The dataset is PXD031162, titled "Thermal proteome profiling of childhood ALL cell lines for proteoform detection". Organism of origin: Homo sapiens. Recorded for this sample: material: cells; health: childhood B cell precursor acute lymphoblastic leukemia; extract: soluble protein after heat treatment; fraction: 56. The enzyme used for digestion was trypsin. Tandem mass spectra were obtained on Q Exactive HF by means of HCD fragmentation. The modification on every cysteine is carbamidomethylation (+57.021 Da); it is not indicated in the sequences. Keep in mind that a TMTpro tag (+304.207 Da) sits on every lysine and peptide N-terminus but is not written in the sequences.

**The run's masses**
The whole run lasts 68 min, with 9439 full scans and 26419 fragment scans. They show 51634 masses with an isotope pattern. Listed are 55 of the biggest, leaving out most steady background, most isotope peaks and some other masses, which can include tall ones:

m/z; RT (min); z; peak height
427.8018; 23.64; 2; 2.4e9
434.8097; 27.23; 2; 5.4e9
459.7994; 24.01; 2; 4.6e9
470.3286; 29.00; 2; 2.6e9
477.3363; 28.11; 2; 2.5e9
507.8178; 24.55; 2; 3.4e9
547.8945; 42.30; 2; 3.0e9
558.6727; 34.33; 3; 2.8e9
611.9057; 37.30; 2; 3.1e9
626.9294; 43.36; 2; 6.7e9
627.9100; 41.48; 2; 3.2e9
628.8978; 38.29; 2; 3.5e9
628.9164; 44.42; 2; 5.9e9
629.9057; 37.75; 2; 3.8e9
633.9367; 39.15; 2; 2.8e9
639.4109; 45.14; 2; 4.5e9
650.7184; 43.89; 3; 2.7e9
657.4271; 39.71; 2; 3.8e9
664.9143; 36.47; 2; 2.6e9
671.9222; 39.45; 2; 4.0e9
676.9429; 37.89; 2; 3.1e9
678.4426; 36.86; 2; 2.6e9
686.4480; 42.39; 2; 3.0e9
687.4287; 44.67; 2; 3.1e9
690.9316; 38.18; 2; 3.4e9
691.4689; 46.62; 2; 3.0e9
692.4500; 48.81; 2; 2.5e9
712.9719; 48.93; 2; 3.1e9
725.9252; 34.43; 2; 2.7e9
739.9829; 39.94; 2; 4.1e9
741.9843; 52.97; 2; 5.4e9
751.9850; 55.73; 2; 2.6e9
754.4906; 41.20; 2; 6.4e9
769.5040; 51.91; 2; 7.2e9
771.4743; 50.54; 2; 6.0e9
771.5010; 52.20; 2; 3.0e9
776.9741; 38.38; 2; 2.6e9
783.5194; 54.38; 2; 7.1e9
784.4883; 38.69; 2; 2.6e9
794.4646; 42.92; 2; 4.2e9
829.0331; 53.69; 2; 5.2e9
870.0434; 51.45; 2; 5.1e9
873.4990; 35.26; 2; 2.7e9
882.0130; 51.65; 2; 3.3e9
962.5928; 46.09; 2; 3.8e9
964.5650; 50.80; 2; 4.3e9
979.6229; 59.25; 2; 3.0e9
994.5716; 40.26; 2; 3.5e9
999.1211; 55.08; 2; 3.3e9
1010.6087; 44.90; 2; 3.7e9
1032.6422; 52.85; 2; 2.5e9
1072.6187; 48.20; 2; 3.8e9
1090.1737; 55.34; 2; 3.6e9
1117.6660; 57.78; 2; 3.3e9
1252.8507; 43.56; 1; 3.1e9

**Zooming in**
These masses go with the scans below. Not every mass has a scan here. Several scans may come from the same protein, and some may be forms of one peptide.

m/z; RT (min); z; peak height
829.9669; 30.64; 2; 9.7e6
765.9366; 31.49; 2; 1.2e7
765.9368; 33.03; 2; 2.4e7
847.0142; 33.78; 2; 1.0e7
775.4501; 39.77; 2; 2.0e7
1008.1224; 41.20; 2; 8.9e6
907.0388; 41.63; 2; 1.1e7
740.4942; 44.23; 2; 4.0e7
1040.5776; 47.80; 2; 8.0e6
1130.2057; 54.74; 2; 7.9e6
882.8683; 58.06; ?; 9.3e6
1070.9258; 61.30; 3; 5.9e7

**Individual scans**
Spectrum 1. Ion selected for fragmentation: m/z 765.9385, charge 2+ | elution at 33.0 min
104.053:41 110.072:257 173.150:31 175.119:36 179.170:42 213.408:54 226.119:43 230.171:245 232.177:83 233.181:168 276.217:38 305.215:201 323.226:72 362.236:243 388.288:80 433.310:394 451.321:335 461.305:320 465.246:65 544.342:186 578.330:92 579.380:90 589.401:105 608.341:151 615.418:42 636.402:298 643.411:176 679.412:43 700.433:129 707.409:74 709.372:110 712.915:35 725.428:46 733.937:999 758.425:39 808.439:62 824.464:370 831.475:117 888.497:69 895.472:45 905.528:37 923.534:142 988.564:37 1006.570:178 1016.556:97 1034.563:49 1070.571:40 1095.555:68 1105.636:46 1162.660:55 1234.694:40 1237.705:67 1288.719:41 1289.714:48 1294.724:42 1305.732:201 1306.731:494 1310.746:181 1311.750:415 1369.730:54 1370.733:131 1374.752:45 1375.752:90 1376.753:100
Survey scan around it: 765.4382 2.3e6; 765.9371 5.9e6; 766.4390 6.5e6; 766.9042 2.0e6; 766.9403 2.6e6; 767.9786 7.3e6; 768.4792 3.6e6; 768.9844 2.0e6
Peak identities: 451.321 is y1 +K | 579.380 is y2 +Q | 636.402 is y3 +G | 824.464 is y5 +GM | 923.534 is y6 +V | 1070.571 is y7 +M(+15.99) | 362.236 is b1 +G | 461.305 is b2 +V | 608.341 is b3 +M(+15.99) | 707.409 is b4 +V | 895.472 is b6 +GM | 1006.570 is y7-64 | 1105.636 is y8-64 | 544.342 is b3-64 | 643.411 is b4-64 | 700.433 is b5-64 | 831.475 is b6-64 | 888.497 is b7-64 | 1016.556 is b8-64 | 433.310 is a2 | 679.412 is a4 | 733.937 is p-64^2 | 104.053 is immonium M | 305.215 is intact tag
Suggested sequence: GVM(+15.99)VGMGQK (confidence 99%)
From: Actin, cytoplasmic 2 (ACTG1, P63261) (or a close relative)

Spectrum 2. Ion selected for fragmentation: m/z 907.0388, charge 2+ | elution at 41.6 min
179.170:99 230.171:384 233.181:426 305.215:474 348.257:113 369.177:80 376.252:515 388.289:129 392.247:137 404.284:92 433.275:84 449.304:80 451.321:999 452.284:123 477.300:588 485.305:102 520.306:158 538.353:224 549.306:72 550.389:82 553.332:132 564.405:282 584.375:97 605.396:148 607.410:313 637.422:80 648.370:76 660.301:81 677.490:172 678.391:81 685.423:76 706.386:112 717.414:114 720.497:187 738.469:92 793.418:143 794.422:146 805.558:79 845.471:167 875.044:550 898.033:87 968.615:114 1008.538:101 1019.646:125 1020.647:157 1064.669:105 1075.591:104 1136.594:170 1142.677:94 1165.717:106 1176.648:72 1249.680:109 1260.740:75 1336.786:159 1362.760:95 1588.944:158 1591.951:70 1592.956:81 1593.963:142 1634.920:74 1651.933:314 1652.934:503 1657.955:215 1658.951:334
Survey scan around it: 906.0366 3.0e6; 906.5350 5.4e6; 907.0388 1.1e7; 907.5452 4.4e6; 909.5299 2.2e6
Peak identities: 451.321 is y1 +K | 564.405 is y2 +L | 677.490 is y3 +I | 968.615 is y5 +YQ | 1336.786 is y8 +PE(+14.02)Q | 376.252 is b1 +A | 477.300 is b2 +T | 717.414 is b4 +PE(+14.02) | 845.471 is b5 +Q | 1008.538 is b6 +Y | 1136.594 is b7 +Q | 1249.680 is b8 +I | 1362.760 is b9 +L | 348.257 is a1 | 449.304 is a2 | 898.033 is p-18^2 | 369.177 is int PE(+14.02)Q | 660.301 is int PE(+14.02)QYQ | 305.215 is intact tag
Suggested sequence: ATPE(+14.02)QYQILK (confidence 90%)
From: Farnesyl pyrophosphate synthase (FDPS, P14324)

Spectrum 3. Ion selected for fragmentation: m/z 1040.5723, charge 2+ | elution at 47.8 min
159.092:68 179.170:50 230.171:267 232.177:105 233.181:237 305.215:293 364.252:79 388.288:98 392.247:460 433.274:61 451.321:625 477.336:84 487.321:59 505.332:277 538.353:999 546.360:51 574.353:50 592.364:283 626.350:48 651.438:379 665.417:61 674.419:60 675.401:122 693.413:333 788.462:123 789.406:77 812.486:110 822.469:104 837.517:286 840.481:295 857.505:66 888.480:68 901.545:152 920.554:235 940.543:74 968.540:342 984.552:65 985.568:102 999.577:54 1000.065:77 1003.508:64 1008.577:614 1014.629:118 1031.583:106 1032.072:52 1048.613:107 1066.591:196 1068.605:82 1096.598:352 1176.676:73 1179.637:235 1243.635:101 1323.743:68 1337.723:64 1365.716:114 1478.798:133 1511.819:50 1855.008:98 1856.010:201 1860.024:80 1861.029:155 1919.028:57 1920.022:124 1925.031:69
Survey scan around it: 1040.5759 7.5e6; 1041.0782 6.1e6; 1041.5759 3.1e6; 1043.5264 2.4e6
Peak identities: 451.321 is y1 +K | 538.353 is y2 +S | 651.438 is y3 +I | 837.517 is y4 +W | 984.552 is y5 +M(+15.99) | 392.247 is b1 +S | 505.332 is b2 +L | 592.364 is b3 +S | 693.413 is b4 +T | 840.481 is b5 +F | 968.540 is b6 +Q | 1096.598 is b7 +Q | 1243.635 is b8 +M(+15.99) | 920.554 is y5-64 | 1048.613 is y6-64 | 1176.676 is y7-64 | 1323.743 is y8-64 | 1511.819 is y10-64 | 487.321 is b2-18 | 574.353 is b3-18 | 675.401 is b4-18 | 822.469 is b5-18 | 1179.637 is b8-64 | 1365.716 is b9-64 | 1478.798 is b10-64 | 364.252 is a1 | 477.336 is a2 | 665.417 is a4 | 812.486 is a5 | 940.543 is a6 | 1068.605 is a7 | 1008.577 is p-64^2 | 159.092 is immonium W | 305.215 is intact tag
Suggested sequence: SLSTFQQM(+15.99)WISK (confidence 99%)
From: Actin, cytoplasmic 2 (ACTG1, P63261) (or a close relative)

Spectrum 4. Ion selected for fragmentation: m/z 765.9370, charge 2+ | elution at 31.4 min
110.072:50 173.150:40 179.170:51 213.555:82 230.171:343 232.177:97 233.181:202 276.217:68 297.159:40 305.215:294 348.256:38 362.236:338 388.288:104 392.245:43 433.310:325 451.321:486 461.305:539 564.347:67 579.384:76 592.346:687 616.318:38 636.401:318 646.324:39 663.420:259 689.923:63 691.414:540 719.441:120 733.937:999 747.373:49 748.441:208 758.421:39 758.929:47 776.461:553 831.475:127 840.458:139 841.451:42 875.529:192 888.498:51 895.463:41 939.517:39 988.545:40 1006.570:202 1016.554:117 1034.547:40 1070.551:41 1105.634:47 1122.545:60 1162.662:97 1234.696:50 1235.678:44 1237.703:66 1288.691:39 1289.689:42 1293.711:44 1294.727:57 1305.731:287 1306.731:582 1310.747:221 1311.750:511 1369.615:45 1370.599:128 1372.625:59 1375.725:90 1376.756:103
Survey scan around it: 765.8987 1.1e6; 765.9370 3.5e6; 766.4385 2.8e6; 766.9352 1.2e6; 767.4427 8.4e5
Same precursor as scan 1, but 2 min earlier. A modification may sit on another residue here, which would move the fragments between the two sites. The peaks in common include scan 1's b1, b2, b6, y1, y2 and y3.
Peak identities: 451.321 is y1 +K | 579.384 is y2 +Q | 636.401 is y3 +G | 840.458 is y5 +GM(+15.99) | 362.236 is b1 +G | 461.305 is b2 +V | 592.346 is b3 +M | 691.414 is b4 +V | 748.441 is b5 +G | 895.463 is b6 +M(+15.99) | 719.441 is y4-64 | 776.461 is y5-64 | 875.529 is y6-64 | 1006.570 is y7-64 | 1105.634 is y8-64 | 831.475 is b6-64 | 888.498 is b7-64 | 1016.554 is b8-64 | 433.310 is a2 | 564.347 is a3 | 663.420 is a4 | 733.937 is p-64^2 | 305.215 is intact tag
Suggested sequence: GVMVGM(+15.99)GQK (confidence 99%)
From: Actin, cytoplasmic 2 (ACTG1, P63261) (or a close relative)

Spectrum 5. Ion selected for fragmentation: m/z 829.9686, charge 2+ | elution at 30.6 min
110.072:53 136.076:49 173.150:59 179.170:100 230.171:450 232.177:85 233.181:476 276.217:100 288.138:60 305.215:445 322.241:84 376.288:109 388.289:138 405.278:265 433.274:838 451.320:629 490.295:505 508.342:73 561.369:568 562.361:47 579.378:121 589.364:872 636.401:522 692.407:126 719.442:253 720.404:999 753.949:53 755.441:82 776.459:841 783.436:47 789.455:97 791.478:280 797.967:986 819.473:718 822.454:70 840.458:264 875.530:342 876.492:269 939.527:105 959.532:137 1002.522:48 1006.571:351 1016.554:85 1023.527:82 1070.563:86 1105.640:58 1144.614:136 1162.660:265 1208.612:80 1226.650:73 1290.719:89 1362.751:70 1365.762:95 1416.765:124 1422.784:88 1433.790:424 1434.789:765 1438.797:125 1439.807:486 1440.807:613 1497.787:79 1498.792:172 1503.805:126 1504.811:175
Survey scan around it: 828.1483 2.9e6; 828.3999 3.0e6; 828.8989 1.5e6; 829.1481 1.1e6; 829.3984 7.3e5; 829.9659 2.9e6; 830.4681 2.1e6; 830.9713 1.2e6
Compared with scan 1, this peptide measures about 128.06 Da heavier. Shared peaks include that scan's y1, y2, y3 and y7. Moved by the same mass: that scan's b1 to 490.295 (b2 here), b2 to 589.364 (b3 here), b6 to 1023.527 (b7 here).
Peak identities: 451.320 is y1 +K | 579.378 is y2 +Q | 636.401 is y3 +G | 783.436 is y4 +M(+15.99) | 840.458 is y5 +G | 939.527 is y6 +V | 1070.563 is y7 +M | 1226.650 is y9 +GV | 433.274 is b1 +Q | 490.295 is b2 +G | 589.364 is b3 +V | 720.404 is b4 +M | 819.473 is b5 +V | 876.492 is b6 +G | 1023.527 is b7 +M(+15.99) | 1208.612 is b9 +GQ | 719.442 is y4-64 | 776.459 is y5-64 | 875.530 is y6-64 | 1006.571 is y7-64 | 1105.640 is y8-64 | 1162.660 is y9-64 | 959.532 is b7-64 | 1016.554 is b8-64 | 1144.614 is b9-64 | 405.278 is a1 | 561.369 is a3 | 692.407 is a4 | 791.478 is a5 | 797.967 is p-64^2 | 288.138 is int GVM | 305.215 is intact tag
Suggested sequence: QGVMVGM(+15.99)GQK (confidence 99%)
From: Actin, cytoplasmic 2 (ACTG1, P63261) (or a close relative)

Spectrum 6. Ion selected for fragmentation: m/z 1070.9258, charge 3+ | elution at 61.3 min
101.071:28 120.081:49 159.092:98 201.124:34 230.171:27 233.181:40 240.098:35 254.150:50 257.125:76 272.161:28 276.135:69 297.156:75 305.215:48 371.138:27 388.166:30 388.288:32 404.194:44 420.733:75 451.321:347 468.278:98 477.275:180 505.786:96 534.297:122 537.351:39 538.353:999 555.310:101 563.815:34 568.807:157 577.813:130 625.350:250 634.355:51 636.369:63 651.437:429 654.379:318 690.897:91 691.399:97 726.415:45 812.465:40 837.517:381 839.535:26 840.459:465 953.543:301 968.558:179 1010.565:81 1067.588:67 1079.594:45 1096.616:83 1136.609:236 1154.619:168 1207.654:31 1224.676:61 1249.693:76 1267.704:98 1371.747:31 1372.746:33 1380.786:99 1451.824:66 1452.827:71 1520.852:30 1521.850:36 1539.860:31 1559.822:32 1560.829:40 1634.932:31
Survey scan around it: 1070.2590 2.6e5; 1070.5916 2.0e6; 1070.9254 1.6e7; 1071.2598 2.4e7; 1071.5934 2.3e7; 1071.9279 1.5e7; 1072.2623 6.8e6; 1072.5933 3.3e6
Relative to scan 3, this peptide measures about 1130.63 Da heavier. Shared peaks include that scan's y1, y2, y3 and y4.
Peak identities: 451.321 is y1 +K | 538.353 is y2 +S | 651.437 is y3 +I | 837.517 is y4 +W | 968.558 is y5 +M | 1096.616 is y6 +Q | 1224.676 is y7 +Q | 1371.747 is y8 +F | 1559.822 is y10 +ST | 468.278 is b1 +Y | 555.310 is b2 +S | 654.379 is b3 +V | 840.459 is b4 +W | 953.543 is b5 +I | 1010.565 is b6 +G | 1067.588 is b7 +G | 1154.619 is b8 +S | 1267.704 is b9 +I | 1380.786 is b10 +L | 1451.824 is b11 +A | 1079.594 is y6-17 | 1207.654 is y7-17 | 636.369 is b3-18 | 1136.609 is b8-18 | 1249.693 is b9-18 | 1520.852 is b12-18 | 812.465 is a4 | 201.124 is int SI | 254.150 is int LAS-18 | 257.125 is int QQ | 272.161 is int LAS | 276.135 is int FQ | 388.166 is int QQM | 404.194 is int FQQ | 101.071 is immonium Q | 120.081 is immonium F | 159.092 is immonium W | 305.215 is intact tag | 1372.746 is y8 isotope | 1452.827 is b11 isotope | 1521.850 is b12-18 isotope | 1560.829 is y10 isotope
Suggested sequence: YSVWIGGSILASLSTFQQMWISK (confidence 99%)
From: Actin, cytoplasmic 2 (ACTG1, P63261) (or a close relative)

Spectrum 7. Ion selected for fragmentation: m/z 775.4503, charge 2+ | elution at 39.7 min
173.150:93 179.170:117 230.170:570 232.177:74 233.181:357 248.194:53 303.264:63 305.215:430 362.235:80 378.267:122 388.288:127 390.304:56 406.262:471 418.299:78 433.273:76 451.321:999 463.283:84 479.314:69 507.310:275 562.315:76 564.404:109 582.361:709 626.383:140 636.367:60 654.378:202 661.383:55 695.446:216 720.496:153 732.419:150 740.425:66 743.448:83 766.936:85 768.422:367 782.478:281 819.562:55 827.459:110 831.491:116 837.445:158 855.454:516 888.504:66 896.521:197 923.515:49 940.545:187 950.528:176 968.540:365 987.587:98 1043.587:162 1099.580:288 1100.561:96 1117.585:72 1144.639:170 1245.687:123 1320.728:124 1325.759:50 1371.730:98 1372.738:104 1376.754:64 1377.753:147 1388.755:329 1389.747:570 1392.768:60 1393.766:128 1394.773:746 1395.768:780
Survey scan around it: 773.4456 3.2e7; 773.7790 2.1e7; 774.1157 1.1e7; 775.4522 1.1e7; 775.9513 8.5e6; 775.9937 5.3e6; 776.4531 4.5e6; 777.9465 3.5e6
Peak identities: 451.321 is y1 +K | 582.361 is y2 +M | 695.446 is y3 +I | 782.478 is y4 +S | 896.521 is y5 +N | 1043.587 is y6 +F | 1144.639 is y7 +T | 406.262 is b1 +T | 507.310 is b2 +T | 654.378 is b3 +F | 768.422 is b4 +N | 855.454 is b5 +S | 968.540 is b6 +I | 1099.580 is b7 +M | 636.367 is b3-18 | 837.445 is b5-18 | 950.528 is b6-18 | 378.267 is a1 | 479.314 is a2 | 626.383 is a3 | 740.425 is a4 | 827.459 is a5 | 940.545 is a6 | 766.936 is p-17^2 | 305.215 is intact tag
Suggested sequence: TTFNSIMK (confidence 99%)
From: Actin, cytoplasmic 2 (ACTG1, P63261) (or a close relative)

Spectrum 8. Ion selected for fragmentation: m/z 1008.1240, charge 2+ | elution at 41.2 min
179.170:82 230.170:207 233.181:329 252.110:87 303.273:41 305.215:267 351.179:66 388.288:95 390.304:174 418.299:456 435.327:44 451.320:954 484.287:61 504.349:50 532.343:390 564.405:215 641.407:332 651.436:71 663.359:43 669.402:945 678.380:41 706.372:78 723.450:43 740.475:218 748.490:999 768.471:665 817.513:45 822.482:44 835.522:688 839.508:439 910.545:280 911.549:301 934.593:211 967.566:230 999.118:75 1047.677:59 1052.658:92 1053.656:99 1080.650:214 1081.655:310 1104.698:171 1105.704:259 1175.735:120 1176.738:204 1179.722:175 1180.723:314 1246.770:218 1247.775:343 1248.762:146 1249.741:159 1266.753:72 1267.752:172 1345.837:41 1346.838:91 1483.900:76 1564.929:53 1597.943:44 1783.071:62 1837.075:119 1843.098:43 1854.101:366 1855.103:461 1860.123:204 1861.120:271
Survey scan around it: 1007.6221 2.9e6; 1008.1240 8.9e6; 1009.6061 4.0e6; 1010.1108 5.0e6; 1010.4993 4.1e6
Peak identities: 451.320 is y1 +K | 564.405 is y2 +L | 651.436 is y3 +S | 748.490 is y4 +P | 835.522 is y5 +S | 934.593 is y6 +V | 1047.677 is y7 +L | 1104.698 is y8 +G | 1175.735 is y9 +A | 1246.770 is y10 +A | 1345.837 is y11 +V | 418.299 is b1 +L | 532.343 is b2 +N | 669.402 is b3 +H | 768.471 is b4 +V | 839.508 is b5 +A | 910.545 is b6 +A | 967.566 is b7 +G | 484.287 is b7^2 | 1080.650 is b8 +L | 1179.722 is b9 +V | 1266.753 is b10 +S | 817.513 is y5-18 | 822.482 is b5-17 | 390.304 is a1 | 504.349 is a2 | 641.407 is a3 | 740.475 is a4 | 1052.658 is a8 | 252.110 is int NH | 351.179 is int NHV | 305.215 is intact tag | 911.549 is b6 isotope | 1053.656 is a8 isotope | 1081.655 is b8 isotope | 1105.704 is y8 isotope | 1176.738 is y9 isotope | 1180.723 is b9 isotope | 1247.775 is y10 isotope | 1267.752 is b10 isotope | 1346.838 is y11 isotope
Suggested sequence: LNHVAAGLVSPSLK isolated at M+1 (confidence 99%)
From: Serine/arginine-rich splicing factor 11 (SRSF11, Q05519)

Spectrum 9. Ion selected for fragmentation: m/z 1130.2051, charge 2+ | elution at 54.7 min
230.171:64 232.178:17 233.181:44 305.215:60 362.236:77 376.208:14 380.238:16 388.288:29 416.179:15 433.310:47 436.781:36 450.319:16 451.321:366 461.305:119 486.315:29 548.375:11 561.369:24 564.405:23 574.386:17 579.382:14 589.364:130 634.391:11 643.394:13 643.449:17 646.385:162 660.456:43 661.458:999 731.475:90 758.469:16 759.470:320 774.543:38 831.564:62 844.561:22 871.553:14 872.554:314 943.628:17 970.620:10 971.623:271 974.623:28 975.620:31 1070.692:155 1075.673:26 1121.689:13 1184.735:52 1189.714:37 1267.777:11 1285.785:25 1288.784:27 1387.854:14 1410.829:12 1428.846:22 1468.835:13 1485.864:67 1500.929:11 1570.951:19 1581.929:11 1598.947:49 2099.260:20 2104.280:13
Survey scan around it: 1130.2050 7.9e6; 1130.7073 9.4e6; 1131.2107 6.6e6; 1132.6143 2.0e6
Peak identities: 451.321 is y1 +K | 564.405 is y2 +I | 661.458 is y3 +P | 774.543 is y4 +I | 831.564 is y5 +G | 974.623 is y6 +E(+14.02) | 1075.673 is y7 +T | 1189.714 is y8 +N | 1288.784 is y9 +V | 1387.854 is y10 +V | 1500.929 is y11 +I | 362.236 is b1 +G | 461.305 is b2 +V | 589.364 is b3 +Q | 646.385 is b4 +G | 759.470 is b5 +I | 872.554 is b6 +I | 971.623 is b7 +V | 1070.692 is b8 +V | 1184.735 is b9 +N | 1285.785 is b10 +T | 1428.846 is b11 +E(+14.02) | 1485.864 is b12 +G | 1598.947 is b13 +I | 643.449 is y3-18 | 1267.777 is b10-18 | 1410.829 is b11-18 | 1468.835 is b12-17 | 1581.929 is b13-17 | 433.310 is a2 | 561.369 is a3 | 731.475 is a5 | 844.561 is a6 | 943.628 is a7 | 1570.951 is a13 | 1121.689 is p-17^2 | 416.179 is int NTE(+14.02)G | 305.215 is intact tag | 975.620 is y6 isotope
Suggested sequence: GVQGIIVVNTE(+14.02)GIPIK (confidence 90%)
From: Dynein light chain roadblock-type 1 (DYNLRB1, Q9NP97)

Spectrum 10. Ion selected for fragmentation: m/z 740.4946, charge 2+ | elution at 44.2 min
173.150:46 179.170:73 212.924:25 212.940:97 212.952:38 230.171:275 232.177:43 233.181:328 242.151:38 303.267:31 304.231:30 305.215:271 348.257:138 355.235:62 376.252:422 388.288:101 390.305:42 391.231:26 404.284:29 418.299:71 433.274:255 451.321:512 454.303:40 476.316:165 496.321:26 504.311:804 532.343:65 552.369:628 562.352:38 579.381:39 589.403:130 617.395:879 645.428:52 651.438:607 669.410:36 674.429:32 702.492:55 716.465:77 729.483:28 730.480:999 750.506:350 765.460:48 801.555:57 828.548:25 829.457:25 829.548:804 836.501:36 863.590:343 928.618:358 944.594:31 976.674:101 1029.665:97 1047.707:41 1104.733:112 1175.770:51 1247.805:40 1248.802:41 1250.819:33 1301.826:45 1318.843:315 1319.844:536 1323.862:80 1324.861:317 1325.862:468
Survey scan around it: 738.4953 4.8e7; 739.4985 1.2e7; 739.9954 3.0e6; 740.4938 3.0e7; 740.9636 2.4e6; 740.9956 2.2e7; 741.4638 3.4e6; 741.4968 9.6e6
Peak identities: 451.321 is y1 +K | 552.369 is y2 +T | 651.438 is y3 +V | 750.506 is y4 +V | 863.590 is y5 +L | 976.674 is y6 +I | 1047.707 is y7 +A | 1104.733 is y8 +G | 376.252 is b1 +A | 433.274 is b2 +G | 504.311 is b3 +A | 617.395 is b4 +I | 730.480 is b5 +L | 829.548 is b6 +V | 928.618 is b7 +V | 1029.665 is b8 +T | 348.257 is a1 | 476.316 is a3 | 589.403 is a4 | 801.555 is a6 | 242.151 is int GAI | 355.235 is int GAIL | 305.215 is intact tag
Suggested sequence: AGAILVVTK (confidence 99%)
From: Vacuolar fusion protein MON1 homolog B (MON1B, Q7L1V2)

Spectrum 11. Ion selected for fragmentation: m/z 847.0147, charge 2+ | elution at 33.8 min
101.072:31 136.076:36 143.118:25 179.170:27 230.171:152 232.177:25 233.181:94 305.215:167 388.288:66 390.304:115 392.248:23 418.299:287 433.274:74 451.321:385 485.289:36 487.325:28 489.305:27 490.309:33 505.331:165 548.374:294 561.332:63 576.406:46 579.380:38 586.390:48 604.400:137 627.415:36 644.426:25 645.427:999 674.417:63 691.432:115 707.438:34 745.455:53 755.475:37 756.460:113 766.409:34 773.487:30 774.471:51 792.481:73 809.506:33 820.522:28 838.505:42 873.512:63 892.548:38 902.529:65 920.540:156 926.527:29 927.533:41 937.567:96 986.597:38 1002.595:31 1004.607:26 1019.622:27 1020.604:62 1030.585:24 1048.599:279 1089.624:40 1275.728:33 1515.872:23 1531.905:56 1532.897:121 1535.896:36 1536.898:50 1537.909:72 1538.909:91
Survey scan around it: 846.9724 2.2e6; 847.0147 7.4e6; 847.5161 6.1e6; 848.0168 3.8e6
Peak identities: 451.321 is y1 +K | 579.380 is y2 +Q | 707.438 is y3 +Q | 820.522 is y4 +L | 1019.622 is y6 +AQ | 433.274 is b1 +Q | 561.332 is b2 +Q | 674.417 is b3 +L | 745.455 is b4 +A | 873.512 is b5 +Q | 986.597 is b6 +L | 1002.595 is y6-17 | 838.505 is p-17^2 | 101.072 is immonium Q | 305.215 is intact tag
Suggested sequence: QQLAQLQQK (confidence 99%)
From: Enhancer of polycomb homolog 2 (EPC2, Q52LR7)

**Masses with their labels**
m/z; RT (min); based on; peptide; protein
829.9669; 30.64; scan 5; QGVMVGM(+15.99)GQK; ACTG1 (or a close relative)
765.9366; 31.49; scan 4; GVMVGM(+15.99)GQK; ACTG1 (or a close relative)
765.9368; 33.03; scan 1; GVM(+15.99)VGMGQK; ACTG1 (or a close relative)
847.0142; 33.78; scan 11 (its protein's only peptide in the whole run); QQLAQLQQK; EPC2 (rests on one peptide)
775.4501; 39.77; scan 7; TTFNSIMK; ACTG1 (or a close relative)
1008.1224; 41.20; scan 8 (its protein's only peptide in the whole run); LNHVAAGLVSPSLK isolated at M+1; SRSF11 (rests on one peptide)
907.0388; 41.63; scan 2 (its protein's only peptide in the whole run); ATPE(+14.02)QYQILK; FDPS (rests on one peptide)
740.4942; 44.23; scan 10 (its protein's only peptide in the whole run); AGAILVVTK; MON1B (rests on one peptide)
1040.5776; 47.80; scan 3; SLSTFQQM(+15.99)WISK; ACTG1 (or a close relative)
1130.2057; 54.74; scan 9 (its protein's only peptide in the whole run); GVQGIIVVNTE(+14.02)GIPIK; DYNLRB1 (rests on one peptide)
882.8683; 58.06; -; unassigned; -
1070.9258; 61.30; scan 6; YSVWIGGSILASLSTFQQMWISK; ACTG1 (or a close relative)

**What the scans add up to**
- Scans 1, 3, 4, 5, 6 and 7: 5 peptides of Actin, cytoplasmic 2 (ACTG1, P63261). These scans cover residues 41-50, 277-284 and 337-359 of its 375 residues. Each could also come from a close relative.